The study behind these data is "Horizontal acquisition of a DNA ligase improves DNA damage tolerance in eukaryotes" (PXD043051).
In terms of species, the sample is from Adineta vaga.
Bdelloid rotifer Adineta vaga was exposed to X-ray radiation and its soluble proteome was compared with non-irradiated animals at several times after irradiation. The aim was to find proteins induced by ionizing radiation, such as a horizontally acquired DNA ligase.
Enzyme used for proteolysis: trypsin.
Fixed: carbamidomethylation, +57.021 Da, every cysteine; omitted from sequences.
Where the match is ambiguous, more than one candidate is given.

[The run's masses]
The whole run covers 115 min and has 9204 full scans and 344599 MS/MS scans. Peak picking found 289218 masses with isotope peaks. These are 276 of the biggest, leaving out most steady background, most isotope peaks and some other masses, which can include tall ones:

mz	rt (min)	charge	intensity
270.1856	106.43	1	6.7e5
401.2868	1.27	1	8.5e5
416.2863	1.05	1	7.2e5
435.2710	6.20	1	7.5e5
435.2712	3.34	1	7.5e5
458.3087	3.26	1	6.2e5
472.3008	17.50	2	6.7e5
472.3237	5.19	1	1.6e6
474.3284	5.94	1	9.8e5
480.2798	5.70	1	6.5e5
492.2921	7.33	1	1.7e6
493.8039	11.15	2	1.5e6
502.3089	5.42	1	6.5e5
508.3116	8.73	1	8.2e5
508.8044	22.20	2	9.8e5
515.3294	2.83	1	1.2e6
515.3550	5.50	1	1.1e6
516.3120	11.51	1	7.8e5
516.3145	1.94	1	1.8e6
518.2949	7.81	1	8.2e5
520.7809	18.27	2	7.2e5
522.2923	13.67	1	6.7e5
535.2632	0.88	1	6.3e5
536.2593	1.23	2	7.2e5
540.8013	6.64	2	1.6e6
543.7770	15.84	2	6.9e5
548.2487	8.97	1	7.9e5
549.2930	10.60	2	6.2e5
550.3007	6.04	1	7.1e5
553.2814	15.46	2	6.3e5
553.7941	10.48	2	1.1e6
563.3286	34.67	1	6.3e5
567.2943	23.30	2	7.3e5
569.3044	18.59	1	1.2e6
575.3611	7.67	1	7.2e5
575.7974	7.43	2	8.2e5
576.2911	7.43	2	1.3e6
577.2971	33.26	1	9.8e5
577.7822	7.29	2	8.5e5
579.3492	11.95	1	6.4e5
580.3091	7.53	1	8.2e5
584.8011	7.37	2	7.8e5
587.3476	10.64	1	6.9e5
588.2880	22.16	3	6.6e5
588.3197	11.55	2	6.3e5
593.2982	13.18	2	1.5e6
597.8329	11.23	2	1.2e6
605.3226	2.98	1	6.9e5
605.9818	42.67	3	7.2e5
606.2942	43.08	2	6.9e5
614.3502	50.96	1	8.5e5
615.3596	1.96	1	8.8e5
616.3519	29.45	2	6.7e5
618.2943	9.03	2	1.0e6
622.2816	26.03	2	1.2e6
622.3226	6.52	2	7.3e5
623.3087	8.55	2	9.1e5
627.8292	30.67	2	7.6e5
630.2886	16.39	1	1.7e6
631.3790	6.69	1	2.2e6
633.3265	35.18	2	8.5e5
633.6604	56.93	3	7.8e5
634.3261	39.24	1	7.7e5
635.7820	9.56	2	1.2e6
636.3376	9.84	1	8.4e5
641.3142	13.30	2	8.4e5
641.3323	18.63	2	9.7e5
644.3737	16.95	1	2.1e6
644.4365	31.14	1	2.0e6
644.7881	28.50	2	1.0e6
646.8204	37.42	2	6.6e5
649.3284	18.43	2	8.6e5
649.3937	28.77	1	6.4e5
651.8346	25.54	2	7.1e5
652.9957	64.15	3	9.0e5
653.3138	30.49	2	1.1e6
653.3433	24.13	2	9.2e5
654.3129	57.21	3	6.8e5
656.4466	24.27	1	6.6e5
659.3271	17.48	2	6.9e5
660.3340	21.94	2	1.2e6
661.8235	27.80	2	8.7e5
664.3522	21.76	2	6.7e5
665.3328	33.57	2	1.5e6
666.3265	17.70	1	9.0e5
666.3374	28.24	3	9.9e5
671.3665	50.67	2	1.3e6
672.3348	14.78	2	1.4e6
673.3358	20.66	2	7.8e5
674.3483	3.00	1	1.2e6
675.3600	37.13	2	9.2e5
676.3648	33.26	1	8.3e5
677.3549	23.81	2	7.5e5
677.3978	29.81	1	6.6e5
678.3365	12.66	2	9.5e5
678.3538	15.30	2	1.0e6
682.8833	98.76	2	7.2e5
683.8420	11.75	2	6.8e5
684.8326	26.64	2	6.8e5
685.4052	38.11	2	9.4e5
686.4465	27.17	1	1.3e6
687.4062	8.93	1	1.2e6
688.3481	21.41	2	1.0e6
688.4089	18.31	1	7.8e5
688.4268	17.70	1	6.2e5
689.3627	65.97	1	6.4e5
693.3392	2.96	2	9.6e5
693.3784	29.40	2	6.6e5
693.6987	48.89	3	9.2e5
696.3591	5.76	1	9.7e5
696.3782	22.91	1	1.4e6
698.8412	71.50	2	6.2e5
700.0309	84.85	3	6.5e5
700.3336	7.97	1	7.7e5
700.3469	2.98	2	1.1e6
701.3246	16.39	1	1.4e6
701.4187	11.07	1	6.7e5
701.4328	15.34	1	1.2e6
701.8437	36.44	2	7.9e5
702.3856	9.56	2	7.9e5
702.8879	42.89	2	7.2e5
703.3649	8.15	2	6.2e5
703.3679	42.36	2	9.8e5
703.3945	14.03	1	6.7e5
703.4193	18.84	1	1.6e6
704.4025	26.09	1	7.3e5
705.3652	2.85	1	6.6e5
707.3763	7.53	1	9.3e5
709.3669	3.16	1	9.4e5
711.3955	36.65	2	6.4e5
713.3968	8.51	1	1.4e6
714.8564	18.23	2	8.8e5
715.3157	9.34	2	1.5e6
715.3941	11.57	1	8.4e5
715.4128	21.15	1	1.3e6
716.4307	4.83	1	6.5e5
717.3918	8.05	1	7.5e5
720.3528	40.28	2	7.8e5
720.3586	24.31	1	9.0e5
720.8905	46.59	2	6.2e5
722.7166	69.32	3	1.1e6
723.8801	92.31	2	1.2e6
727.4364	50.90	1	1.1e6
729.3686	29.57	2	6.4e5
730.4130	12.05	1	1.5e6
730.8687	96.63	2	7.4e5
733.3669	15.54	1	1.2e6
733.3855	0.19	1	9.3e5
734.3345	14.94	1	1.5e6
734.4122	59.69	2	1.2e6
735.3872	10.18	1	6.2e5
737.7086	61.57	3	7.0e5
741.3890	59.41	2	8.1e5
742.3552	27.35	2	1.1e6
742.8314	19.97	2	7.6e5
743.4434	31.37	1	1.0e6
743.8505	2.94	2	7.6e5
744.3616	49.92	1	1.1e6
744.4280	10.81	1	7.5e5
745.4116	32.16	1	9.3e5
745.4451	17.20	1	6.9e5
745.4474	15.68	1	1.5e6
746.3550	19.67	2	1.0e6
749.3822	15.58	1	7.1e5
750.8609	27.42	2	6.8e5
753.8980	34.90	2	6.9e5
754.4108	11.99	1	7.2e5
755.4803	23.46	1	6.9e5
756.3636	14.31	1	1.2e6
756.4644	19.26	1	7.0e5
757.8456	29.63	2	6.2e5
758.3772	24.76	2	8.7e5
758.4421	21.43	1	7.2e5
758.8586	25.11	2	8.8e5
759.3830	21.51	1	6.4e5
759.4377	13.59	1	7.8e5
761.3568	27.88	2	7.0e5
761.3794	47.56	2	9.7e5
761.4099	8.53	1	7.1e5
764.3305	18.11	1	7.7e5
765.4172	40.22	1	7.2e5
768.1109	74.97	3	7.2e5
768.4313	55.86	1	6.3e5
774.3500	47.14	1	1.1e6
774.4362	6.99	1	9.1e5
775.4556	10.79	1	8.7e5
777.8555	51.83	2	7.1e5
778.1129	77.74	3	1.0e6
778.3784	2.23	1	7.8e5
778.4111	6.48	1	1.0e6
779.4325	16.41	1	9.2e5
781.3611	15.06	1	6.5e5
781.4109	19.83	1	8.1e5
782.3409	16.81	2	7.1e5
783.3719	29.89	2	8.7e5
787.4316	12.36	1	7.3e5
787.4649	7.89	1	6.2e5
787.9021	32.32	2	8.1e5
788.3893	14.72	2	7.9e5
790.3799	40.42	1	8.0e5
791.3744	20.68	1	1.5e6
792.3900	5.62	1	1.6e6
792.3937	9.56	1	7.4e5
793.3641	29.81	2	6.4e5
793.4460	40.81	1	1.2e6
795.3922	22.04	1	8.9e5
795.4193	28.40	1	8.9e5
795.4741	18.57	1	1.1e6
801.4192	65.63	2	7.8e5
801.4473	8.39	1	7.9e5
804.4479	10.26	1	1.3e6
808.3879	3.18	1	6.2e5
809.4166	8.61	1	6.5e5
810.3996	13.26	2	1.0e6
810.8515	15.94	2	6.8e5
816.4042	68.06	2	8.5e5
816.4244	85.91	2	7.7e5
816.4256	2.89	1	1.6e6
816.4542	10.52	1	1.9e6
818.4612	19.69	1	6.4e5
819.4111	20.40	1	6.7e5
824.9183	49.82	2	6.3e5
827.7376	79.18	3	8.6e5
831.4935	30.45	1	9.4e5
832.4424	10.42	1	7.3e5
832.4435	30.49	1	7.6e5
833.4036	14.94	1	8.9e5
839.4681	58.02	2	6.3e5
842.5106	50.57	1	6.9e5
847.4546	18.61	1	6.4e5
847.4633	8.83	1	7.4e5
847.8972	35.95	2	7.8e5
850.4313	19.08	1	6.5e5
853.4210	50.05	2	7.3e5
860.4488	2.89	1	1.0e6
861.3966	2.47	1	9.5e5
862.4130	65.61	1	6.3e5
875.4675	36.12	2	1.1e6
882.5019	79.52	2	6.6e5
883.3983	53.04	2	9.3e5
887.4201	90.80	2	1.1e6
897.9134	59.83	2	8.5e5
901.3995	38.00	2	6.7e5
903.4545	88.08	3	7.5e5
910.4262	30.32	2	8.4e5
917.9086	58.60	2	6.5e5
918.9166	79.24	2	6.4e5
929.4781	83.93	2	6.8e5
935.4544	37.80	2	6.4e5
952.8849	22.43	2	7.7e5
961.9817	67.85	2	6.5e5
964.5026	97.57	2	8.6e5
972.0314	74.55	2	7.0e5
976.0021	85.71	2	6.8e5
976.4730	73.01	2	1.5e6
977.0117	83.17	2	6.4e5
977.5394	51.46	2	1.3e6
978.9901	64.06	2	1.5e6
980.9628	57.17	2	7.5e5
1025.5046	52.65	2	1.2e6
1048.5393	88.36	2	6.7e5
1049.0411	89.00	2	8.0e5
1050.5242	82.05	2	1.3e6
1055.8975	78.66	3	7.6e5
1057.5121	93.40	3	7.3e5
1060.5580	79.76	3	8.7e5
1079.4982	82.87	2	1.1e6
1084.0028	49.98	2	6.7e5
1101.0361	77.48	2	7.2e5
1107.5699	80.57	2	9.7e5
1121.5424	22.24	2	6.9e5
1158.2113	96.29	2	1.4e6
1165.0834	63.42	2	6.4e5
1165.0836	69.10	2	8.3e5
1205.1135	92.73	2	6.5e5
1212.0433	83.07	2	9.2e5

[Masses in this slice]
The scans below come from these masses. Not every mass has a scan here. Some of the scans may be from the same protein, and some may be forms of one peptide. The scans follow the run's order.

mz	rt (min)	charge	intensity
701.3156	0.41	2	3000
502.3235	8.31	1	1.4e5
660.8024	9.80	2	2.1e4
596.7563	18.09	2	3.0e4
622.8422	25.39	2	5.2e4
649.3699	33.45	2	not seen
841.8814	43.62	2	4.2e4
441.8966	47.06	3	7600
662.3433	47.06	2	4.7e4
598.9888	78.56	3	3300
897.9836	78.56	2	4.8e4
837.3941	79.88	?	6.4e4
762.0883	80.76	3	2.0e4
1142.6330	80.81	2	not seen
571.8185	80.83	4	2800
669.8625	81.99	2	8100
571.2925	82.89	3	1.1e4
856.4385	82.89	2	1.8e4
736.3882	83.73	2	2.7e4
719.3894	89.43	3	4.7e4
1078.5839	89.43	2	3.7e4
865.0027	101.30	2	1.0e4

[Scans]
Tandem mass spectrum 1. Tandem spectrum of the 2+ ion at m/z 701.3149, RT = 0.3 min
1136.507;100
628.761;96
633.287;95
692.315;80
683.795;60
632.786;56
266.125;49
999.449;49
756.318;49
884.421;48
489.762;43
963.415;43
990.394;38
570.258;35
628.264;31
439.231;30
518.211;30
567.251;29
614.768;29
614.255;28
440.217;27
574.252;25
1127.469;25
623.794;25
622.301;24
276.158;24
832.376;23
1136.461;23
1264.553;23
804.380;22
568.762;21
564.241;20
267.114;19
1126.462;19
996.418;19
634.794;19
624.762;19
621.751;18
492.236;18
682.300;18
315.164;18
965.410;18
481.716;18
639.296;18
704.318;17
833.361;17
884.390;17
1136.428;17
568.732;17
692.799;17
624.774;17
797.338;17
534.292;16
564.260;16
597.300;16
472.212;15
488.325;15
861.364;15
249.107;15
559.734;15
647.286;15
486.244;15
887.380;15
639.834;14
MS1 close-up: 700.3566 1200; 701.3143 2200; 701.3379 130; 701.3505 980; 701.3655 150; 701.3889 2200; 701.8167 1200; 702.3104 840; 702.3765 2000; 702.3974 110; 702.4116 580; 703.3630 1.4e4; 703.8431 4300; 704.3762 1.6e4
Likeliest peptide: HQHDKGEMYQ(+0.98)K
Confidence: 0.98
Protein: Uncharacterized protein (EDS130_LOCUS4536, A0A813S4R1, Adineta ricciae)
What each peak is:
* 1136.507 = y9
* 692.315 = precursor-H2O^2+
* 632.786 = y10^2+
* 266.125 = b2
* 999.449 = y8
* 756.318 = y6
* 884.421 = y7
* 963.415 = b8
* 570.258 = y4
* 628.264 = b10^2+
* 518.211 = b4
* 1127.469 = b9 isotope
* 276.158 = y2
* 832.376 = b7
* 1264.553 = y10
* 804.380 = a7
* 568.762 = y9^2+
* 1126.462 = b9
* 692.799 = precursor-NH3^2+

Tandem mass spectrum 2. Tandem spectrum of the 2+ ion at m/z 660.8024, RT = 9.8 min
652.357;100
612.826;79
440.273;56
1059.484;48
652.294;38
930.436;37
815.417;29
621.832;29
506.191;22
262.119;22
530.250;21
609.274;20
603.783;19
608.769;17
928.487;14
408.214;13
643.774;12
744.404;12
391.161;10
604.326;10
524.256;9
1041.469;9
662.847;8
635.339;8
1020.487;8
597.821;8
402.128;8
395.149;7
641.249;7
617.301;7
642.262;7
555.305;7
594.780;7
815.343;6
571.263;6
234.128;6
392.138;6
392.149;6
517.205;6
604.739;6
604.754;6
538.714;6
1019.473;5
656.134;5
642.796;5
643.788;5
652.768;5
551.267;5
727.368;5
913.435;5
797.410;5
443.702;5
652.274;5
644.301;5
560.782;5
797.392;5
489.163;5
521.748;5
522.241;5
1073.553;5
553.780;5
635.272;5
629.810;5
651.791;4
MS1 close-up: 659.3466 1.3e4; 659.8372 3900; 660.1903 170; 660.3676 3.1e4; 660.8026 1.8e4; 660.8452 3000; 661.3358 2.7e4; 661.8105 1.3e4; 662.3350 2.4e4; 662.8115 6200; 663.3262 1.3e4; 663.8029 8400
Likeliest peptide: NFEDYPDHRK
Confidence: 0.99
Protein: Importin N-terminal domain-containing protein (EDS130_LOCUS15797, A0A814I6W0, Adineta ricciae)
What each peak is:
* 652.357 = y5
* 440.273 = y3
* 1059.484 = y8
* 652.294 = precursor-NH3^2+
* 930.436 = y7
* 815.417 = y6
* 506.191 = b4
* 262.119 = b2
* 530.250 = y8^2+
* 603.783 = y9^2+
* 408.214 = y6^2+
* 391.161 = b3
* 1041.469 = y8-H2O
* 555.305 = y4
* 594.780 = y9-H2O^2+
* 234.128 = a2
* 392.149 = int(FED)
* 797.410 = y6-H2O
* 489.163 = b4-NH3
* 651.791 = precursor-H2O^2+

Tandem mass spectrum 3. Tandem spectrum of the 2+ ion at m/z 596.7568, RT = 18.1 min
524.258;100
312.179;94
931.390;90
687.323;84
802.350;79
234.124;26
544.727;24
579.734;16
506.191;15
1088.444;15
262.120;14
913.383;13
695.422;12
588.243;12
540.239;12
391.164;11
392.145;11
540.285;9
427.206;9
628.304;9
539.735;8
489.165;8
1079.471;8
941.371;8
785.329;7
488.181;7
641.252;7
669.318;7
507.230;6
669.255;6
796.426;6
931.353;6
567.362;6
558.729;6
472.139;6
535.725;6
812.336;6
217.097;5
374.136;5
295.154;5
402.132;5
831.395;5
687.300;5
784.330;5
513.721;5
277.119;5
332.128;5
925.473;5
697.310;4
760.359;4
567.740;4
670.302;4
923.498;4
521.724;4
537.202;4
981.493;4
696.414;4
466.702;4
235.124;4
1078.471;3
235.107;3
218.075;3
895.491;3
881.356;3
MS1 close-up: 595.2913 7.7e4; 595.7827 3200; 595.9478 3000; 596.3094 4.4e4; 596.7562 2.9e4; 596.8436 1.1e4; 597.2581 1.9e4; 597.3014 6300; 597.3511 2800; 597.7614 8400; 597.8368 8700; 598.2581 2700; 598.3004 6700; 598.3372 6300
Against scan 2, this peptide measures about 128.09 Da lighter. Recurring here: that scan's b2, b3 and b4. Shifted by that mass: scan 2's y3 to 312.179 (y2 here), y4 to 427.206 (y3 here), y5 to 524.258 (y4 here), y6 to 687.323 (y5 here), y7 to 802.350 (y6 here).
Likeliest peptide: NFEDYPDHR
Confidence: 0.99
Protein: Importin N-terminal domain-containing protein (EDS130_LOCUS15797, A0A814I6W0, Adineta ricciae)
What each peak is:
* 524.258 = y4
* 312.179 = y2
* 931.390 = y7
* 687.323 = y5
* 802.350 = y6
* 234.124 = a2
* 506.191 = b4
* 262.120 = b2
* 913.383 = y7-H2O
* 588.243 = precursor-NH3^2+
* 391.164 = b3
* 392.145 = int(FED)
* 427.206 = y3
* 539.735 = y8^2+
* 489.165 = b4-NH3
* 785.329 = y6-NH3
* 488.181 = b4-H2O
* 669.318 = y5-H2O
* 507.230 = y4-NH3
* 669.255 = b5
* 374.136 = b3-NH3
* 295.154 = y2-NH3
* 784.330 = y6-H2O
* 277.119 = int(FE)
* 670.302 = y5-NH3
* 1078.471 = y8

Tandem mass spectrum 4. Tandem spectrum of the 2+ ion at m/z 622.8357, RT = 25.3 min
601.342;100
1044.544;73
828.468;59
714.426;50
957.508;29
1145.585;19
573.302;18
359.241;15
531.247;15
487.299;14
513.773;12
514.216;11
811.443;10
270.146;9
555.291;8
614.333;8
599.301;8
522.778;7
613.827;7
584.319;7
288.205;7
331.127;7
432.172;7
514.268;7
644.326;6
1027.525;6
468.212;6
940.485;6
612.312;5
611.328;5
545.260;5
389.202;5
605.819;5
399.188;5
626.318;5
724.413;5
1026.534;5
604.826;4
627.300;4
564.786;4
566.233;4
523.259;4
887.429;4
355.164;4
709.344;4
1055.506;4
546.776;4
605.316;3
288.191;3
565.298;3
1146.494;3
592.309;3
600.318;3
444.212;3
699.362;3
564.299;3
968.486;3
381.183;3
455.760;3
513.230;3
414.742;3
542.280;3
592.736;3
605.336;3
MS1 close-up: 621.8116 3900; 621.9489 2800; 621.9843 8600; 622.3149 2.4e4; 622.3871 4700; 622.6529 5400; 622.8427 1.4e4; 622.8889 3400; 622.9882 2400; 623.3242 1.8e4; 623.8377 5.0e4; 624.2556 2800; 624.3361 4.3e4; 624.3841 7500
Likeliest peptide: VTSENINQAIR
Confidence: 0.99
Protein: Importin N-terminal domain-containing protein (EDS130_LOCUS15797, A0A814I6W0, Adineta ricciae)
What each peak is:
* 601.342 = y5
* 1044.544 = y9
* 828.468 = y7
* 714.426 = y6
* 957.508 = y8
* 1145.585 = y10
* 573.302 = y10^2+
* 359.241 = y3
* 531.247 = b5
* 487.299 = y4
* 513.773 = y9-H2O^2+
* 514.216 = b5-NH3
* 811.443 = y7-NH3
* 270.146 = b3-H2O
* 614.333 = precursor-H2O^2+ isotope
* 522.778 = y9^2+
* 613.827 = precursor-H2O^2+
* 584.319 = y5-NH3
* 288.205 = y2
* 331.127 = int(SEN)
* 432.172 = int(TSEN)
* 514.268 = y9-NH3^2+
* 644.326 = b6
* 1027.525 = y9-NH3
* 940.485 = y8-NH3
* 399.188 = b4-H2O
* 626.318 = b6-H2O
* 1026.534 = y9-H2O
* 627.300 = b6-NH3
* 564.786 = y10-NH3^2+
* 444.212 = int(SENI)
* 564.299 = y10-H2O^2+
* 513.230 = b5-H2O
* 414.742 = y7^2+

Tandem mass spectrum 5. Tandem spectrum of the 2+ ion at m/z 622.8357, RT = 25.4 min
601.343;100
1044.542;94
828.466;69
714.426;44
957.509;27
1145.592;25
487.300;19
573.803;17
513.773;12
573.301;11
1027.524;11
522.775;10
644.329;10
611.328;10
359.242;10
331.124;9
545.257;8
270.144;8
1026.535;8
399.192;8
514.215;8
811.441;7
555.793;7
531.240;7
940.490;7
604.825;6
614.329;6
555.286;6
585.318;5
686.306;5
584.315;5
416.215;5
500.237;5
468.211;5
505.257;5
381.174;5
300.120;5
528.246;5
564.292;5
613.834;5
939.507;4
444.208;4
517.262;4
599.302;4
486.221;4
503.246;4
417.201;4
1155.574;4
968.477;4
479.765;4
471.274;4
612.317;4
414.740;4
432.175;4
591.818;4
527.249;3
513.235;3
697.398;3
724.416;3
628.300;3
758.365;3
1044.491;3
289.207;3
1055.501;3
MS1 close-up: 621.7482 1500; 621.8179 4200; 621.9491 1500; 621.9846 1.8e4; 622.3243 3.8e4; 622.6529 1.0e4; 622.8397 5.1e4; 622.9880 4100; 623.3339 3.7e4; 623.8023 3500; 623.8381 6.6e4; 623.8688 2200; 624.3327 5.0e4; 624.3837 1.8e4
Same precursor as scan 4 and at about the same time. Recurring here: scan 4's y6, y7, y7^2+, y8, y9, y9^2+, y10 and y10^2+.
Likeliest peptide: VTSENINQAIR
Confidence: 0.99
Protein: Importin N-terminal domain-containing protein (EDS130_LOCUS15797, A0A814I6W0, Adineta ricciae)
What each peak is:
* 601.343 = y5
* 1044.542 = y9
* 828.466 = y7
* 714.426 = y6
* 957.509 = y8
* 1145.592 = y10
* 487.300 = y4
* 513.773 = y9-H2O^2+
* 573.301 = y10^2+
* 1027.524 = y9-NH3
* 522.775 = y9^2+
* 644.329 = b6
* 359.242 = y3
* 331.124 = int(SEN)
* 270.144 = b3-H2O
* 1026.535 = y9-H2O
* 399.192 = b4-H2O
* 514.215 = b5-NH3
* 811.441 = y7-NH3
* 531.240 = b5
* 940.490 = y8-NH3
* 614.329 = precursor-NH3^2+
* 584.315 = y5-NH3
* 564.292 = y10-H2O^2+
* 613.834 = precursor-H2O^2+
* 939.507 = y8-H2O
* 444.208 = int(SENI)
* 503.246 = a5
* 417.201 = b4
* 414.740 = y7^2+
* 432.175 = int(TSEN)
* 513.235 = b5-H2O
* 697.398 = y6-NH3
* 758.365 = b7

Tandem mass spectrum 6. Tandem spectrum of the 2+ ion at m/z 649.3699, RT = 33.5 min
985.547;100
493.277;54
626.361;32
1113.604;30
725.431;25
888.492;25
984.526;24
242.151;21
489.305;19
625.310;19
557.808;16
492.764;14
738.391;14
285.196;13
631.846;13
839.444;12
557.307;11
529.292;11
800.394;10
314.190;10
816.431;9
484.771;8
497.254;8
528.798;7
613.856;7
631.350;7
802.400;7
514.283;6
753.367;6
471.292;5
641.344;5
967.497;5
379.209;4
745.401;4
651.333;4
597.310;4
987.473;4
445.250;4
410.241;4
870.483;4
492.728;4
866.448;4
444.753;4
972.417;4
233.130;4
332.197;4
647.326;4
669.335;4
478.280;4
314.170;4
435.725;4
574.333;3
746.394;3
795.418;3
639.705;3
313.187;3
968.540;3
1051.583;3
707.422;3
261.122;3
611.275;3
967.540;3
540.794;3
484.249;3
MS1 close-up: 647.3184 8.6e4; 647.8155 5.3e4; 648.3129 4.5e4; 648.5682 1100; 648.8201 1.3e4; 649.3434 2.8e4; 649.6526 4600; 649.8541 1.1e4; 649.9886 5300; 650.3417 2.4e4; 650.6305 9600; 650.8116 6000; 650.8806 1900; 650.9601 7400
Likeliest peptide: ALGAPYVHQLTK
Confidence: 0.99
Protein: Importin N-terminal domain-containing protein (EDS130_LOCUS15797, A0A814I6W0, Adineta ricciae)
What each peak is:
* 985.547 = y8
* 493.277 = y8^2+
* 626.361 = y5
* 1113.604 = y10
* 725.431 = y6
* 888.492 = y7
* 242.151 = b3
* 489.305 = y4
* 625.310 = int(PYVHQ)
* 557.808 = y10^2+ isotope
* 738.391 = int(PYVHQL)
* 557.307 = y10^2+
* 484.771 = y8-NH3^2+
* 497.254 = int(PYVH)
* 528.798 = y9^2+
* 613.856 = y11^2+
* 471.292 = y4-H2O
* 379.209 = int(HQL)
* 445.250 = y7^2+ isotope
* 410.241 = b5
* 870.483 = y7-H2O
* 444.753 = y7^2+
* 233.130 = int(PY-CO)
* 478.280 = int(VHQL)
* 313.187 = b4
* 968.540 = y8-H2O isotope
* 707.422 = y6-H2O
* 261.122 = int(PY)
* 967.540 = y8-H2O

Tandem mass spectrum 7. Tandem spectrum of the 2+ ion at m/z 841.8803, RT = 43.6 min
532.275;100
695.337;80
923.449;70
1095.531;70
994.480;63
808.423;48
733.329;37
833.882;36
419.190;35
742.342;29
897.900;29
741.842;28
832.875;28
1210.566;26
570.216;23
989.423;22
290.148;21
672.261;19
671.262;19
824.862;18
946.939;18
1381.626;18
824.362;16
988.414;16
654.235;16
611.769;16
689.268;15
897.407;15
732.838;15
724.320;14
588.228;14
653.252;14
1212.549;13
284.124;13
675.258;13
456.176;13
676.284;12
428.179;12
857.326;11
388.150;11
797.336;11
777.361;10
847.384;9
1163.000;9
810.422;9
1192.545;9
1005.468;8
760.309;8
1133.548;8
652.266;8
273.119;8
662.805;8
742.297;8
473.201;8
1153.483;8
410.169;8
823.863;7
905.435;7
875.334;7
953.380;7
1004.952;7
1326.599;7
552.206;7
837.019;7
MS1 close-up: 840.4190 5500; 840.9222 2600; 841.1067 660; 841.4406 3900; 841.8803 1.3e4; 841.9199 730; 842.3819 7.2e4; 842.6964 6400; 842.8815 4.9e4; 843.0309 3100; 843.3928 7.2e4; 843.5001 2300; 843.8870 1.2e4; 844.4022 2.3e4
Likeliest peptide: EATGNDTADLYLEDR
Confidence: 0.99
Protein: Importin N-terminal domain-containing protein (EDS130_LOCUS15797, A0A814I6W0, Adineta ricciae)
What each peak is:
* 532.275 = y4
* 695.337 = y5
* 923.449 = y7
* 1095.531 = y9
* 994.480 = y8
* 808.423 = y6
* 733.329 = y13-NH3^2+
* 419.190 = y3
* 742.342 = y13^2+ isotope
* 741.842 = y13^2+
* 832.875 = precursor-H2O^2+
* 1210.566 = y10
* 570.216 = b6-H2O
* 290.148 = y2
* 671.262 = b7-H2O
* 1381.626 = y12
* 988.414 = b10
* 689.268 = b7
* 732.838 = y13-H2O^2+
* 588.228 = b6
* 284.124 = b3-H2O
* 456.176 = b5-NH3
* 857.326 = b9-H2O
* 388.150 = int(TGND)
* 777.361 = y14^2+
* 1192.545 = y10-H2O
* 760.309 = b8
* 273.119 = y2-NH3
* 662.805 = y11^2+
* 742.297 = b8-H2O
* 473.201 = b5
* 905.435 = y7-H2O
* 875.334 = b9

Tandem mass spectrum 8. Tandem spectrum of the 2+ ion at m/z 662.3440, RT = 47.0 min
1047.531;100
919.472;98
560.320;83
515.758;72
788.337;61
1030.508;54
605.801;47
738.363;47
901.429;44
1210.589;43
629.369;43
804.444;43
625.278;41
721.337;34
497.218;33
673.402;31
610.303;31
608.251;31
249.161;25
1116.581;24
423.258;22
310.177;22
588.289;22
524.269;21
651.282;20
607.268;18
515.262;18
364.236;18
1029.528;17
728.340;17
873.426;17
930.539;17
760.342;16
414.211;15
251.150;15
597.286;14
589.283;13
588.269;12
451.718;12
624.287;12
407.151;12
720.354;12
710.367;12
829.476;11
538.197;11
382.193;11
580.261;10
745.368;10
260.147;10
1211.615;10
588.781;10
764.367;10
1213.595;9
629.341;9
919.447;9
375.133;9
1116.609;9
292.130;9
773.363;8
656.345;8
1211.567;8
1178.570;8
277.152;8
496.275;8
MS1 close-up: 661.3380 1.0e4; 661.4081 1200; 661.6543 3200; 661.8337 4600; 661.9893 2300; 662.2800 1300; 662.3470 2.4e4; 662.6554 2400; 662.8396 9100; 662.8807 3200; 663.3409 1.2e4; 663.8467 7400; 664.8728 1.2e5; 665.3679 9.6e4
Likeliest peptide: IYQDMLHIYK
Confidence: 0.99
Protein: Importin N-terminal domain-containing protein (EDS130_LOCUS15797, A0A814I6W0, Adineta ricciae)
What each peak is:
* 1047.531 = y8
* 919.472 = y7
* 560.320 = y4
* 515.758 = y8-NH3^2+
* 1030.508 = y8-NH3
* 605.801 = y9^2+
* 901.429 = b7
* 1210.589 = y9
* 804.444 = y6
* 497.218 = int(DMLH)
* 673.402 = y5
* 249.161 = a2
* 423.258 = y3
* 310.177 = y2
* 524.269 = y8^2+
* 651.282 = b5
* 515.262 = y8-H2O^2+
* 364.236 = int(LHI)
* 1029.528 = y8-H2O
* 873.426 = a7
* 251.150 = int(LH)
* 597.286 = y9-NH3^2+
* 538.197 = int(YQDM)
* 382.193 = int(MLH)
* 764.367 = b6
* 375.133 = int(QDM)
* 292.130 = int(YQ)
* 277.152 = b2

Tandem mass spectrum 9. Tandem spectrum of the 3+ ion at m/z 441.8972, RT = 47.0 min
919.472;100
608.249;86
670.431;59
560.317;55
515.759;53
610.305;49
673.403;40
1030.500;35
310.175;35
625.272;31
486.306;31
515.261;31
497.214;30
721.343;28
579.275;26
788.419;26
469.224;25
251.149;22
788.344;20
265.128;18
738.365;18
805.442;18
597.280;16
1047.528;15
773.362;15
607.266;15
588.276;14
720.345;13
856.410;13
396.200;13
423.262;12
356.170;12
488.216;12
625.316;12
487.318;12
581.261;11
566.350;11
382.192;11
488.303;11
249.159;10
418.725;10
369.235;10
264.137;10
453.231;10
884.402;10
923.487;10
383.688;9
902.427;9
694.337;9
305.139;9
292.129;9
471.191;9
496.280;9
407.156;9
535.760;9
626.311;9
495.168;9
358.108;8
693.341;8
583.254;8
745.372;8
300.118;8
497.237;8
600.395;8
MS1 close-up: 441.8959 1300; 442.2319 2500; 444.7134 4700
The same neutral mass as scan 8, at another charge and at about the same time. Shared peaks include scan 8's y2, y3, y4, y5, y7 and y8.
Likeliest peptide: IYQDMLHIYK
Confidence: 0.99
Protein: Importin N-terminal domain-containing protein (EDS130_LOCUS15797, A0A814I6W0, Adineta ricciae)
What each peak is:
* 919.472 = y7
* 560.317 = y4
* 515.759 = y8-NH3^2+
* 673.403 = y5
* 1030.500 = y8-NH3
* 310.175 = y2
* 515.261 = y8-H2O^2+
* 497.214 = int(DMLH)
* 597.280 = y9-NH3^2+
* 1047.528 = y8
* 423.262 = y3
* 488.216 = int(QDML)
* 382.192 = int(MLH)
* 249.159 = a2
* 884.402 = b7-NH3
* 407.156 = int(YQD)

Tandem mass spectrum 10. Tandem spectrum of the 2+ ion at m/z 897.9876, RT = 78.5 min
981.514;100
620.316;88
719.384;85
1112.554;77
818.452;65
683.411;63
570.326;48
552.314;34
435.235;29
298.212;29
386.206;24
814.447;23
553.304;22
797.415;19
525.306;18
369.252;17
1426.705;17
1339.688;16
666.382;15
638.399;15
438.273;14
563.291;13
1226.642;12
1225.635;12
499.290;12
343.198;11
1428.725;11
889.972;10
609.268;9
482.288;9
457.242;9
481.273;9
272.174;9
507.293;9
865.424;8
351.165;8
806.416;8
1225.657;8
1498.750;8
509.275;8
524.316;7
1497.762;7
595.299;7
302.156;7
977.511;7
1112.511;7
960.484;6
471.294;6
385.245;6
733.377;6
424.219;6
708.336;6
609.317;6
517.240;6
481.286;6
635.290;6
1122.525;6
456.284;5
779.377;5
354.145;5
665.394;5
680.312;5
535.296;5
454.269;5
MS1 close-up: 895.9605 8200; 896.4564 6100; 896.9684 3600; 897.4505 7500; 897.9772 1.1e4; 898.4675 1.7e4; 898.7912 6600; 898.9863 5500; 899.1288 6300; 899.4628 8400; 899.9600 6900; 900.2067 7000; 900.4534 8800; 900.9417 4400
Likeliest peptide: AIIASNIMYVVGQYPR
Confidence: 0.99
Protein: Importin N-terminal domain-containing protein (EDS130_LOCUS15797, A0A814I6W0, Adineta ricciae)
What each peak is:
* 981.514 = y8
* 620.316 = y5
* 719.384 = y6
* 1112.554 = y9
* 818.452 = y7
* 683.411 = b7
* 570.326 = b6
* 552.314 = b6-H2O
* 435.235 = y3
* 298.212 = b3
* 386.206 = int(IASN)
* 814.447 = b8
* 553.304 = b6-NH3
* 797.415 = b8-NH3
* 369.252 = b4
* 1426.705 = y12
* 1339.688 = y11
* 666.382 = b7-NH3
* 438.273 = b5-H2O
* 563.291 = y4
* 1226.642 = y10 isotope
* 1225.635 = y10
* 272.174 = y2
* 1497.762 = y13
* 977.511 = b9
* 960.484 = b9-NH3
* 385.245 = int(IIAS)
* 456.284 = b5
* 665.394 = b7-H2O

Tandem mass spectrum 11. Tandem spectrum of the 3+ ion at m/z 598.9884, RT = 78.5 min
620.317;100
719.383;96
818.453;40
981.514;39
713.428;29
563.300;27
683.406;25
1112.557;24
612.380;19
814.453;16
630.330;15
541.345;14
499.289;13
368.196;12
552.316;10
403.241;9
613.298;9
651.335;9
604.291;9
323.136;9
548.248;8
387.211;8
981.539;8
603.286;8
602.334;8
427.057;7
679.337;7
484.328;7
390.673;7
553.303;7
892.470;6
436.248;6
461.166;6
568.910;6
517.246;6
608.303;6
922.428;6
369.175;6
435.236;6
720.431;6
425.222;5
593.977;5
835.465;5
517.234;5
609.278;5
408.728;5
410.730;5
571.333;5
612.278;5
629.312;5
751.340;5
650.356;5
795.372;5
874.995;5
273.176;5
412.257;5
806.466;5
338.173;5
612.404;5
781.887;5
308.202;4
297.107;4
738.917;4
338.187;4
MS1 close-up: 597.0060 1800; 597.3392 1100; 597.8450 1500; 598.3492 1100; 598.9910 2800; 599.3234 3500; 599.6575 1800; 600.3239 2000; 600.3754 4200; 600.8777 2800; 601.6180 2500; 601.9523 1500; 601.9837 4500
Same neutral mass as scan 10, at another charge and at about the same time. Shared peaks include that scan's b8, y3, y4, y5, y6, y7, y8 and y9.
Likeliest peptide: AIIASNIMYVVGQYPR
Confidence: 0.90
Protein: Importin N-terminal domain-containing protein (EDS130_LOCUS15797, A0A814I6W0, Adineta ricciae)
What each peak is:
* 620.317 = y5
* 719.383 = y6
* 818.453 = y7
* 981.514 = y8
* 563.300 = y4
* 683.406 = b7
* 1112.557 = y9
* 814.453 = b8
* 552.316 = b6-H2O
* 603.286 = y5-NH3
* 553.303 = b6-NH3
* 435.236 = y3

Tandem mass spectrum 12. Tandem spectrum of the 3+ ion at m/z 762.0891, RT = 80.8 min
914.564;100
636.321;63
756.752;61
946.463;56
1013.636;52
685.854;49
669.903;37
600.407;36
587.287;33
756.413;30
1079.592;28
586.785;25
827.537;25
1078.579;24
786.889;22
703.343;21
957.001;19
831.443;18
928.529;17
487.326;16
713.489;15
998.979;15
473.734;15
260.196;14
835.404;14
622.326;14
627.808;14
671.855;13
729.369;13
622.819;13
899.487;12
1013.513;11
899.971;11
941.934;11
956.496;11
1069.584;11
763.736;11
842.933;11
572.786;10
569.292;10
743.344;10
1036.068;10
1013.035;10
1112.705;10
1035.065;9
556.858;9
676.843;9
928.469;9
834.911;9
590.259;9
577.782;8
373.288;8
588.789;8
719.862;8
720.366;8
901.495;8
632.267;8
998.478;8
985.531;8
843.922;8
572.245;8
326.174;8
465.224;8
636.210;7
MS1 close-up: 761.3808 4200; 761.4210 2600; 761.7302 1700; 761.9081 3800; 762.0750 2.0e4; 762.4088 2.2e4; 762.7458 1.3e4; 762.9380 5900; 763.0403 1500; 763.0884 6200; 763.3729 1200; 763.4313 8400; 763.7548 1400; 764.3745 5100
Likeliest peptide: KSVDCLKDPEVVSNILNILK
Confidence: 0.99
Protein: Importin N-terminal domain-containing protein (EDS130_LOCUS15797, A0A814I6W0, Adineta ricciae)
What each peak is:
* 914.564 = y8
* 636.321 = b11^2+
* 756.752 = precursor-NH3^3+ isotope
* 946.463 = b8
* 1013.636 = y9
* 685.854 = b12^2+
* 669.903 = y12^2+
* 600.407 = y5
* 587.287 = b10^2+ isotope
* 756.413 = precursor-NH3^3+
* 586.785 = b10^2+
* 827.537 = y7
* 1078.579 = y19^2+
* 703.343 = b6
* 957.001 = b17^2+ isotope
* 831.443 = b7
* 487.326 = y4
* 713.489 = y6
* 473.734 = b8^2+
* 260.196 = y2
* 627.808 = b11-NH3^2+
* 729.369 = b13^2+
* 899.487 = b16^2+
* 956.496 = b17^2+
* 1069.584 = b19^2+
* 842.933 = b15^2+
* 1013.035 = b18^2+
* 1112.705 = y10
* 1035.065 = y18^2+
* 556.858 = y10^2+
* 676.843 = b12-H2O^2+
* 928.469 = b8-H2O
* 590.259 = b5
* 577.782 = b10-H2O^2+
* 373.288 = y3
* 720.366 = b13-H2O^2+
* 985.531 = y17^2+
* 572.245 = b5-H2O
* 465.224 = b8-NH3^2+

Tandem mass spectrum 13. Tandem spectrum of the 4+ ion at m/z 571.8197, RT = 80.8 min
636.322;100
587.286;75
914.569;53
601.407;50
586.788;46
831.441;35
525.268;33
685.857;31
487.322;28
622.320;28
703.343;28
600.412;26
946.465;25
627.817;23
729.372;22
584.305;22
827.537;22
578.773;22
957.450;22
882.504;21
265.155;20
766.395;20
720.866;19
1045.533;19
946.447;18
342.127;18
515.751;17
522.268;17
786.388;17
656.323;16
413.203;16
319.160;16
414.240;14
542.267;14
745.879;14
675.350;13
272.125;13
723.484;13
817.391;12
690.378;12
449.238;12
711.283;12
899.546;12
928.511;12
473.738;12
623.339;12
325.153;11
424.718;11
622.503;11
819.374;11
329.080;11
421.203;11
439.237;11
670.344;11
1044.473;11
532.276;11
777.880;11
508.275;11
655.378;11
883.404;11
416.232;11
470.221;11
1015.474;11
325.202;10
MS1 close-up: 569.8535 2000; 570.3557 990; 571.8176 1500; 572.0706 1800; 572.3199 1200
Same neutral mass as scan 12, at another charge and at about the same time. The peaks in common include scan 12's b10^2+, b11^2+, b12^2+, b13^2+, y4, y5, y7 and y8.
Likeliest peptide: KSVDCLKDPEVVSNILNILK
Confidence: 0.99
Protein: Importin N-terminal domain-containing protein (EDS130_LOCUS15797, A0A814I6W0, Adineta ricciae)
What each peak is:
* 636.322 = b11^2+
* 914.569 = y8
* 586.788 = b10^2+
* 831.441 = b7
* 685.857 = b12^2+
* 487.322 = y4
* 703.343 = b6
* 600.412 = y5
* 946.465 = b8
* 627.817 = b11-NH3^2+
* 729.372 = b13^2+
* 827.537 = y7
* 720.866 = b13-NH3^2+
* 522.268 = b9^2+
* 786.388 = b14^2+
* 413.203 = b4-NH3
* 675.350 = a6
* 690.378 = y18^3+
* 473.738 = b8^2+
* 777.880 = b14-NH3^2+
* 416.232 = b7^2+

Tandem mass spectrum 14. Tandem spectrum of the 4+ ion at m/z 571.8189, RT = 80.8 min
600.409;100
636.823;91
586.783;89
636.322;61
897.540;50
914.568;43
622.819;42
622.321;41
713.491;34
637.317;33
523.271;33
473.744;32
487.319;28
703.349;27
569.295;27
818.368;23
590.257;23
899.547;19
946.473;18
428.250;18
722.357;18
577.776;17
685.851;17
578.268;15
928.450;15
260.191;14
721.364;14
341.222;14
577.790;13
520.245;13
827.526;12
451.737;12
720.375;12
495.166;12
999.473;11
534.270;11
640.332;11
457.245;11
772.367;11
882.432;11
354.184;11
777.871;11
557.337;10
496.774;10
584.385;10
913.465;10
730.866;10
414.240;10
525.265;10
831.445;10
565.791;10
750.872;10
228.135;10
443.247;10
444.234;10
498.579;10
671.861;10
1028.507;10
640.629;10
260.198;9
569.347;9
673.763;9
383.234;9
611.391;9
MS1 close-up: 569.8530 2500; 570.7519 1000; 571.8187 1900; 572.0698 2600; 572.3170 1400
Same neutral mass as scan 12, in a different charge state and at about the same time. Shared peaks include scan 12's b11^2+, b12^2+, y2, y4, y5, y6, y7 and y8.
Likeliest peptide: KSVDCLKDPEVVSNILNILK
Confidence: 0.99
Protein: Importin N-terminal domain-containing protein (EDS130_LOCUS15797, A0A814I6W0, Adineta ricciae)
What each peak is:
* 600.409 = y5
* 636.823 = b11^2+ isotope
* 586.783 = b10^2+
* 636.322 = b11^2+
* 897.540 = y8-NH3
* 914.568 = y8
* 713.491 = y6
* 473.744 = b8^2+
* 487.319 = y4
* 703.349 = b6
* 590.257 = b5
* 946.473 = b8
* 428.250 = int(SNIL)
* 577.776 = b10-H2O^2+
* 685.851 = b12^2+
* 578.268 = b10-NH3^2+
* 928.450 = b8-H2O
* 827.526 = y7
* 720.375 = b13-H2O^2+
* 777.871 = b14-NH3^2+
* 831.445 = b7
* 228.135 = int(NI)
* 260.198 = y2

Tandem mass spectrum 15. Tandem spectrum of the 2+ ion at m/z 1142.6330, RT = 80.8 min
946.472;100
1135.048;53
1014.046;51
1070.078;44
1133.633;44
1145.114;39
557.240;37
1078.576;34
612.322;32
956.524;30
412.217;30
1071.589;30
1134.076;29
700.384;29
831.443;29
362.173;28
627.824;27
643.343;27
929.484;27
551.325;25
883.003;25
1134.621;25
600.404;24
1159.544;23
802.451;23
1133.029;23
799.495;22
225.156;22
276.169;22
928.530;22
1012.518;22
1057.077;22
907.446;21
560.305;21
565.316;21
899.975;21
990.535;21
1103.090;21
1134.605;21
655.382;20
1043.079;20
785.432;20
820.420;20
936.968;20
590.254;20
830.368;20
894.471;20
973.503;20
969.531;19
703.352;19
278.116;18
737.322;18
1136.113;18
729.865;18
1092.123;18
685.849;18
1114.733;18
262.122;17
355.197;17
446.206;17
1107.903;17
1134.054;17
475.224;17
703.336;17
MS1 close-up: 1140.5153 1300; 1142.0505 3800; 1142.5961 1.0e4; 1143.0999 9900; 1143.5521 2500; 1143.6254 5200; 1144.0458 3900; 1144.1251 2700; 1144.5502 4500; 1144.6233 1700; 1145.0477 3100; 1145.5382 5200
Same neutral mass as scan 13, in a different charge state and at about the same time. The peaks in common include that scan's b6, b7, b8, b12^2+ and y5.
Likeliest peptide: KSVDCLKDPEVVSNILNILK
Confidence: 0.90
Protein: Importin N-terminal domain-containing protein (EDS130_LOCUS15797, A0A814I6W0, Adineta ricciae)
What each peak is:
* 946.472 = b8
* 1070.078 = y19-NH3^2+
* 1133.633 = precursor-H2O^2+
* 1078.576 = y19^2+
* 412.217 = b4-H2O
* 831.443 = b7
* 600.404 = y5
* 590.254 = b5
* 703.352 = b6
* 685.849 = b12^2+

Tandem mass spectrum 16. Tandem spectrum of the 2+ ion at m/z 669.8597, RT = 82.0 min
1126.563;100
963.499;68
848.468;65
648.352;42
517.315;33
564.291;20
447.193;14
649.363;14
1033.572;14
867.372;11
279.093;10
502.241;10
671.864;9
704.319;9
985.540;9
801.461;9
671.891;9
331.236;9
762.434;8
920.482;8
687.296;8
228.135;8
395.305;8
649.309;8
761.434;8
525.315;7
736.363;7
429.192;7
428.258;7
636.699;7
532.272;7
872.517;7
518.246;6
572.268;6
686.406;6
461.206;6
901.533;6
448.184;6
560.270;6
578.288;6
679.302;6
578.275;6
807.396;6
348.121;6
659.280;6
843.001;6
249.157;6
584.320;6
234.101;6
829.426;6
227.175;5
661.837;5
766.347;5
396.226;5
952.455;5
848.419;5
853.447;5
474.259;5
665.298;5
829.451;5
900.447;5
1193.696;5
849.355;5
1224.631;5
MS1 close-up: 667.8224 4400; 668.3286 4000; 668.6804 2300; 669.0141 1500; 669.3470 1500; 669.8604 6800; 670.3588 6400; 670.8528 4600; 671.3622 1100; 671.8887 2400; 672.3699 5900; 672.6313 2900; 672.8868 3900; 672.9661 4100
Likeliest peptide: LVYDSIMWALK
Confidence: 0.99
Protein: Importin N-terminal domain-containing protein (EDS130_LOCUS15797, A0A814I6W0, Adineta ricciae)
What each peak is:
* 1126.563 = y9
* 963.499 = y8
* 848.468 = y7
* 648.352 = y5
* 517.315 = y4
* 447.193 = int(DSIM)
* 331.236 = y3
* 761.434 = y6
* 518.246 = int(SIMW)
* 560.270 = b5-H2O
* 578.288 = b5

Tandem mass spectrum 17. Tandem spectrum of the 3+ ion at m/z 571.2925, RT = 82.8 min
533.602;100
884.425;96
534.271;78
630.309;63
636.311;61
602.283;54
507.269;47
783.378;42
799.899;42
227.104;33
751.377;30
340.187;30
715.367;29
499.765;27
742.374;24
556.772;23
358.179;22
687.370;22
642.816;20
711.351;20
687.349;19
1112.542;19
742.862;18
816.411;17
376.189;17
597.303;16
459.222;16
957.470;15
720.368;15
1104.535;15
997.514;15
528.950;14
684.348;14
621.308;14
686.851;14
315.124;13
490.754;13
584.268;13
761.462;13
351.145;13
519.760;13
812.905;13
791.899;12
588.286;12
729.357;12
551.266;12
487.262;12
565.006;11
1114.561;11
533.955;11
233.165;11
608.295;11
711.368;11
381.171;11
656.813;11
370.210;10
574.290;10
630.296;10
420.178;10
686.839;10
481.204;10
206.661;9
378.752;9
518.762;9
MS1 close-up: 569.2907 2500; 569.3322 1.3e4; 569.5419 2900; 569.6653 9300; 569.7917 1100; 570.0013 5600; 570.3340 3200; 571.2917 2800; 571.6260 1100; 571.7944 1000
Likeliest peptide: IPEIFDLTFEHTLH
Confidence: 0.99
Protein: Importin N-terminal domain-containing protein (EDS130_LOCUS15797, A0A814I6W0, Adineta ricciae)
What each peak is:
* 533.602 = y13^3+
* 884.425 = y7
* 630.309 = y10^2+
* 636.311 = y5
* 602.283 = int(PEIFD)
* 507.269 = y4
* 783.378 = y6
* 799.899 = y13^2+
* 751.377 = y12^2+
* 340.187 = b3
* 715.367 = b6
* 742.374 = y12-H2O^2+
* 556.772 = y9^2+
* 687.370 = a6
* 687.349 = y11^2+ isotope
* 1112.542 = y9
* 376.189 = int(IFD)
* 997.514 = y8
* 621.308 = y10-H2O^2+
* 686.851 = y11^2+
* 370.210 = y3

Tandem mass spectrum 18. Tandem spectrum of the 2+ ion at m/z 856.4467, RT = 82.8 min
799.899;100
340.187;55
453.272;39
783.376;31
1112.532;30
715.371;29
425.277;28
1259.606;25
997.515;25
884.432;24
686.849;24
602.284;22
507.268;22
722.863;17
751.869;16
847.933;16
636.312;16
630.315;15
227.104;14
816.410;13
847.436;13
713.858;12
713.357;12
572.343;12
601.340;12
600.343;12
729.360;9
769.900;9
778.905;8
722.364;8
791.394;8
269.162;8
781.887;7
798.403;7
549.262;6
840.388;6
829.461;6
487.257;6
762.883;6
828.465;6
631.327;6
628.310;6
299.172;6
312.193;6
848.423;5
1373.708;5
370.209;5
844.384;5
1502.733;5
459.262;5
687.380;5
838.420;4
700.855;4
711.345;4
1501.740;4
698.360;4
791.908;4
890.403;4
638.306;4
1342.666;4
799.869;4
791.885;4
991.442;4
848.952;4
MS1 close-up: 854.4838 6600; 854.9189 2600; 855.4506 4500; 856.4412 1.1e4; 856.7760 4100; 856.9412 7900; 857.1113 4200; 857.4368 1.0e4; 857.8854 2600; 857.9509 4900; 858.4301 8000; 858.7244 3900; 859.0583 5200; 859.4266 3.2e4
Same neutral mass as scan 17, at another charge and at about the same time. Shared peaks include scan 17's y5, y6, y7, y8, y9, y10^2+, y11^2+ and y13^2+.
Likeliest peptide: IPEIFDLTFEHTLH
Confidence: 0.99
Protein: Importin N-terminal domain-containing protein (EDS130_LOCUS15797, A0A814I6W0, Adineta ricciae)
What each peak is:
* 799.899 = y13^2+
* 340.187 = b3
* 453.272 = b4
* 783.376 = y6
* 1112.532 = y9
* 715.371 = b6
* 425.277 = a4
* 1259.606 = y10
* 997.515 = y8
* 884.432 = y7
* 686.849 = y11^2+
* 602.284 = int(PEIFD)
* 507.268 = y4
* 847.933 = precursor-NH3^2+
* 636.312 = y5
* 630.315 = y10^2+
* 227.104 = int(PE)
* 847.436 = precursor-H2O^2+
* 713.858 = b12-H2O^2+ isotope
* 713.357 = b12-H2O^2+
* 572.343 = a5
* 600.343 = b5
* 769.900 = b13-H2O^2+
* 778.905 = b13^2+
* 722.364 = b12^2+
* 269.162 = y2
* 829.461 = b7 isotope
* 487.257 = int(PEIF)
* 828.465 = b7
* 312.193 = a3
* 370.209 = y3
* 1502.733 = y12 isotope
* 1501.740 = y12
* 1342.666 = b11

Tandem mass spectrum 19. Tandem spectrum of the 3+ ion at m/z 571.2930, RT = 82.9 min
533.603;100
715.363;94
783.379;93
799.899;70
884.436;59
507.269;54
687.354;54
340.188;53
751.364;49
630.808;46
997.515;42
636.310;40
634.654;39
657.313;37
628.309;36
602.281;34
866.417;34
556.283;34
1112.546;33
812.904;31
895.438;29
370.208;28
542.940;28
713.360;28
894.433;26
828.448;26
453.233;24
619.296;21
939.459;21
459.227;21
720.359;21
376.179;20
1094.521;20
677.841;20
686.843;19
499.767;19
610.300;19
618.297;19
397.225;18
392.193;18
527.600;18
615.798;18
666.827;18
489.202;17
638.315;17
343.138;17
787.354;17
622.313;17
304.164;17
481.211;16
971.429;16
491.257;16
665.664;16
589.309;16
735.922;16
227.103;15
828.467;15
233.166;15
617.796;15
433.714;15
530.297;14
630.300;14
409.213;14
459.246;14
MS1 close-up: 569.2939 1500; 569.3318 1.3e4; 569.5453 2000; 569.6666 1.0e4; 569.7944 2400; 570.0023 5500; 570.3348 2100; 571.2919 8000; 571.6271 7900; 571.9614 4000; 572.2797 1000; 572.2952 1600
The same precursor as scan 17 and at about the same time. The peaks in common include scan 17's y7, y8, y9, y10^2+, y11^2+, y12^2+, y13^2+ and y13^3+.
Likeliest peptide: IPEIFDLTFEHTLH
Confidence: 0.99
Protein: Importin N-terminal domain-containing protein (EDS130_LOCUS15797, A0A814I6W0, Adineta ricciae)
What each peak is:
* 533.603 = y13^3+
* 715.363 = b6
* 783.379 = y6
* 799.899 = y13^2+
* 884.436 = y7
* 507.269 = y4
* 340.188 = b3
* 751.364 = y12^2+
* 997.515 = y8
* 636.310 = y5
* 602.281 = int(PEIFD)
* 866.417 = y7-H2O
* 1112.546 = y9
* 370.208 = y3
* 713.360 = b12-H2O^2+
* 828.448 = b7
* 1094.521 = y9-H2O
* 677.841 = y11-H2O^2+
* 686.843 = y11^2+
* 618.297 = y5-H2O
* 392.193 = y6^2+
* 227.103 = int(PE)
* 433.714 = y7-H2O^2+
* 630.300 = y10^2+

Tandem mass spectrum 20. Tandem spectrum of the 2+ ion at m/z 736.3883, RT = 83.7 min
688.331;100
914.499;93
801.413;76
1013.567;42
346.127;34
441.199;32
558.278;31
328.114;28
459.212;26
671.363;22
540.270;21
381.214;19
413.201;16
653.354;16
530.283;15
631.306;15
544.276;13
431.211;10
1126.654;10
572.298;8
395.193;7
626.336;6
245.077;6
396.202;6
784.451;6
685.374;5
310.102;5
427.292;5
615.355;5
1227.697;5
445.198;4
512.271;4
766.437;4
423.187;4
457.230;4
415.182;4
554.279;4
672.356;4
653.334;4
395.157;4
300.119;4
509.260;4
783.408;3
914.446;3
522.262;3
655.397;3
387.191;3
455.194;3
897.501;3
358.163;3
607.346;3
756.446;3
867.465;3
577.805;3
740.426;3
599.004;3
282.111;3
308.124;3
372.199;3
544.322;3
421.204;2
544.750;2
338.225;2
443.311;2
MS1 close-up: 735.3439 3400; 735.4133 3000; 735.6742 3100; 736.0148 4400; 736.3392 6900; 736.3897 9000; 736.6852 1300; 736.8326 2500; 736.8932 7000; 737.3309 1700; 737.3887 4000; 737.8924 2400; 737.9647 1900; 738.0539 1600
Likeliest peptide: EDTLVLLGSYFSK
Confidence: 0.99
Protein: Importin N-terminal domain-containing protein (EDS130_LOCUS15797, A0A814I6W0, Adineta ricciae)
What each peak is:
* 688.331 = y6
* 914.499 = y8
* 801.413 = y7
* 1013.567 = y9
* 346.127 = b3
* 441.199 = b4-H2O
* 558.278 = b5
* 328.114 = b3-H2O
* 459.212 = b4
* 671.363 = b6
* 540.270 = b5-H2O
* 381.214 = y3
* 653.354 = b6-H2O
* 530.283 = a5
* 631.306 = y5
* 544.276 = y4
* 431.211 = a4
* 1126.654 = y10
* 245.077 = b2
* 784.451 = b7
* 427.292 = int(TLVL)
* 1227.697 = y11
* 766.437 = b7-H2O
* 783.408 = y7-H2O
* 455.194 = int(GSYF)
* 756.446 = a7
* 308.124 = int(GSY)

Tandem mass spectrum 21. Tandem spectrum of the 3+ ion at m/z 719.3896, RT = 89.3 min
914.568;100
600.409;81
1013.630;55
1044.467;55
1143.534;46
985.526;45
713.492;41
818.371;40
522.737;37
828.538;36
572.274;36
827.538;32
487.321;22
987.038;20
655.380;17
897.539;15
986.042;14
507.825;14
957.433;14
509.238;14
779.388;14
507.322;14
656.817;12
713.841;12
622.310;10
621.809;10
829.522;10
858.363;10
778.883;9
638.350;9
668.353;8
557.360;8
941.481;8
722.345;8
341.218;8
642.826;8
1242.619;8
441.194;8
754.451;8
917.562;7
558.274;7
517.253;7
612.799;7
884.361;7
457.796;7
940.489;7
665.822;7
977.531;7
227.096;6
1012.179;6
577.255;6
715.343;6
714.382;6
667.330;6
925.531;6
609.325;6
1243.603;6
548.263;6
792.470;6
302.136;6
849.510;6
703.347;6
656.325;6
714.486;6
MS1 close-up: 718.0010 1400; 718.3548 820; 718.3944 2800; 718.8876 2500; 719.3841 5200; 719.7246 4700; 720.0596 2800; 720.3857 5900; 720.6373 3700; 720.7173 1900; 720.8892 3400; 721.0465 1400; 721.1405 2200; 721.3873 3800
Against scan 12, the neutral mass is about 128.10 Da lighter. Shared peaks include scan 12's y4, y5, y6, y7, y8, y9 and y17^2+. Moved by the same mass, divided by the ion's charge: that scan's b7 to 703.347 (b6 here), b8 to 818.371 (b7 here), b10^2+ to 522.737 (b9^2+ here), b11^2+ to 572.274 (b10^2+ here), b12^2+ to 621.809 (b11^2+ here).
Likeliest peptide: SVDCLKDPEVVSNILNILK
Confidence: 0.99
Protein: Importin N-terminal domain-containing protein (EDS130_LOCUS15797, A0A814I6W0, Adineta ricciae)
What each peak is:
* 914.568 = y8
* 600.409 = y5
* 1013.630 = y9
* 1044.467 = b9
* 1143.534 = b10
* 985.526 = y17^2+
* 713.492 = y6
* 818.371 = b7
* 522.737 = b9^2+
* 572.274 = b10^2+
* 827.538 = y7
* 487.321 = y4
* 897.539 = y8-NH3
* 507.825 = y9^2+ isotope
* 779.388 = b14^2+ isotope
* 507.322 = y9^2+
* 656.817 = b12-NH3^2+
* 713.841 = b13-NH3^2+
* 622.310 = b11^2+ isotope
* 621.809 = b11^2+
* 778.883 = b14^2+
* 722.345 = b13^2+
* 341.218 = int(NIL)
* 1242.619 = b11
* 612.799 = b11-H2O^2+
* 940.489 = b17-NH3^2+
* 302.136 = b3
* 703.347 = b6
* 656.325 = b12-H2O^2+

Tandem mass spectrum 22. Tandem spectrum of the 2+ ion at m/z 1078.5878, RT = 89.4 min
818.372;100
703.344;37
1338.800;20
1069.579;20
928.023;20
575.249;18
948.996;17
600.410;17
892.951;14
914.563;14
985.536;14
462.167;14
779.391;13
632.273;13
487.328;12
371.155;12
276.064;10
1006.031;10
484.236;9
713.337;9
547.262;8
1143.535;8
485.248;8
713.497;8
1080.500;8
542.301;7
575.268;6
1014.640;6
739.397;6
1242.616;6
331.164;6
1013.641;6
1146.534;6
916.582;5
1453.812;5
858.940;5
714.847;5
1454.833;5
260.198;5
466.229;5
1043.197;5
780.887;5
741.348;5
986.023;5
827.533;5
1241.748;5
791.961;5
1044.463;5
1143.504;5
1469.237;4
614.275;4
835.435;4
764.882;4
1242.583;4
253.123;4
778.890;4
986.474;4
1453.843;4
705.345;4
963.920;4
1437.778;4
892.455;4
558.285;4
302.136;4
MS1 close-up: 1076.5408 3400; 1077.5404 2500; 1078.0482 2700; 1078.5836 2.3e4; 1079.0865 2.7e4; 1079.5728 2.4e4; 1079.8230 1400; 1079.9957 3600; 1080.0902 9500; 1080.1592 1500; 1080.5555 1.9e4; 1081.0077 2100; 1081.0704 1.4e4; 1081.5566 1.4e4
Same neutral mass as scan 21, at another charge and at about the same time. The peaks in common include that scan's b14^2+, y4, y5, y6, y7, y8, y9 and y17^2+.
Likeliest peptide: SVDCLKDPEVVSNILNILK
Confidence: 0.99
Protein: Importin N-terminal domain-containing protein (EDS130_LOCUS15797, A0A814I6W0, Adineta ricciae)
What each peak is:
* 818.372 = b7
* 703.344 = b6
* 1338.800 = y12
* 1069.579 = precursor-H2O^2+
* 928.023 = y16^2+
* 575.249 = b5
* 948.996 = b17^2+
* 600.410 = y5
* 914.563 = y8
* 985.536 = y17^2+
* 462.167 = b4
* 487.328 = y4
* 276.064 = int(DC)
* 713.337 = b13-H2O^2+
* 1143.535 = b10
* 713.497 = y6
* 1014.640 = y9 isotope
* 1242.616 = b11
* 1013.641 = y9
* 1453.812 = y13
* 260.198 = y2
* 827.533 = y7
* 1241.748 = y11
* 1044.463 = b9
* 835.435 = b15^2+
* 778.890 = b14^2+
* 892.455 = b16^2+
* 302.136 = b3

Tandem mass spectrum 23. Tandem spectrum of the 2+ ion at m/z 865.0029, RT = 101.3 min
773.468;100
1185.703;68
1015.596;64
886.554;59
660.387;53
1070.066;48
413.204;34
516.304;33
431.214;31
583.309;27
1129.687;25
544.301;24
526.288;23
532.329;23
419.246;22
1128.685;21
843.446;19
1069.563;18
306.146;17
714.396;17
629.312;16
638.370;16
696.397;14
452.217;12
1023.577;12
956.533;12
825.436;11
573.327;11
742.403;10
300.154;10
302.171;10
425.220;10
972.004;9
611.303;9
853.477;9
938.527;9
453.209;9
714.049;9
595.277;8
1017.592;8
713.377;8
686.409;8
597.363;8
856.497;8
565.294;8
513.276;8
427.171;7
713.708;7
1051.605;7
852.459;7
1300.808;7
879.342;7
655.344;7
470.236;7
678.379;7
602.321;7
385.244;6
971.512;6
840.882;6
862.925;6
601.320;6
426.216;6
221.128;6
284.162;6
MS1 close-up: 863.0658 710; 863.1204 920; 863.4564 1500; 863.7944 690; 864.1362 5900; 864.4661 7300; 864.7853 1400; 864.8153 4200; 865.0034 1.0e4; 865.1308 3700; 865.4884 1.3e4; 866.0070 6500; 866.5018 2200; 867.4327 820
Likeliest peptide: TISELGLEILQIMLR
Confidence: 0.99
Protein: Importin N-terminal domain-containing protein (EDS130_LOCUS15797, A0A814I6W0, Adineta ricciae)
What each peak is:
* 773.468 = y6
* 1185.703 = y10
* 1015.596 = y8
* 886.554 = y7
* 660.387 = y5
* 413.204 = b4-H2O
* 516.304 = a5
* 431.214 = b4
* 583.309 = b6-H2O
* 1129.687 = y9 isotope
* 544.301 = b5
* 526.288 = b5-H2O
* 532.329 = y4
* 419.246 = y3
* 1128.685 = y9
* 843.446 = b8
* 714.396 = b7
* 696.397 = b7-H2O
* 956.533 = b9
* 825.436 = b8-H2O
* 573.327 = a6
* 300.154 = int(ELG)
* 302.171 = b3
* 938.527 = b9-H2O
* 686.409 = a7
* 1051.605 = b10-H2O
* 601.320 = b6
* 284.162 = b3-H2O

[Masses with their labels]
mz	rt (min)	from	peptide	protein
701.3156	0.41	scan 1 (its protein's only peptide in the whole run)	HQHDKGEMYQ(+0.98)K	Uncharacterized protein (A0A813S4R1) (rests on one peptide)
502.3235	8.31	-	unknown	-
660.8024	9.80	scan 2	NFEDYPDHRK	Importin N-terminal domain-containing protein (A0A814I6W0)
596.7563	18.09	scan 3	NFEDYPDHR	Importin N-terminal domain-containing protein (A0A814I6W0)
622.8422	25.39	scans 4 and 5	VTSENINQAIR	Importin N-terminal domain-containing protein (A0A814I6W0)
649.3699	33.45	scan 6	ALGAPYVHQLTK	Importin N-terminal domain-containing protein (A0A814I6W0)
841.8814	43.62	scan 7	EATGNDTADLYLEDR	Importin N-terminal domain-containing protein (A0A814I6W0)
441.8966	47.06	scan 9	IYQDMLHIYK	Importin N-terminal domain-containing protein (A0A814I6W0)
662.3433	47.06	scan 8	IYQDMLHIYK	Importin N-terminal domain-containing protein (A0A814I6W0)
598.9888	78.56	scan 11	AIIASNIMYVVGQYPR	Importin N-terminal domain-containing protein (A0A814I6W0)
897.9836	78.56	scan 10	AIIASNIMYVVGQYPR	Importin N-terminal domain-containing protein (A0A814I6W0)
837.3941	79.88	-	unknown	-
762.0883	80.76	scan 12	KSVDCLKDPEVVSNILNILK	Importin N-terminal domain-containing protein (A0A814I6W0)
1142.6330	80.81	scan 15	KSVDCLKDPEVVSNILNILK	Importin N-terminal domain-containing protein (A0A814I6W0)
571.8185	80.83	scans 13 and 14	KSVDCLKDPEVVSNILNILK	Importin N-terminal domain-containing protein (A0A814I6W0)
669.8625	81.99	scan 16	LVYDSIMWALK	Importin N-terminal domain-containing protein (A0A814I6W0)
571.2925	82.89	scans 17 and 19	IPEIFDLTFEHTLH	Importin N-terminal domain-containing protein (A0A814I6W0)
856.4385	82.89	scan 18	IPEIFDLTFEHTLH	Importin N-terminal domain-containing protein (A0A814I6W0)
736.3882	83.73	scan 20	EDTLVLLGSYFSK	Importin N-terminal domain-containing protein (A0A814I6W0)
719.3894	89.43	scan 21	SVDCLKDPEVVSNILNILK	Importin N-terminal domain-containing protein (A0A814I6W0)
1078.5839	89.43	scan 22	SVDCLKDPEVVSNILNILK	Importin N-terminal domain-containing protein (A0A814I6W0)
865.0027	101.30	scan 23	TISELGLEILQIMLR	Importin N-terminal domain-containing protein (A0A814I6W0)

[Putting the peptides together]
- Scans 2, 3, 4, 5, 6, 7, 8, 9, 10, 11, 12, 13, 14, 15, 16, 17, 18, 19, 20, 21, 22 and 23: 13 peptides of Importin N-terminal domain-containing protein (EDS130_LOCUS15797, A0A814I6W0, Adineta ricciae). These scans cover residues 534-549, 670-689, 697-729, 749-761, 815-828, 833-842, 869-879, 884-898 and 1064-1078 of its 1111 residues.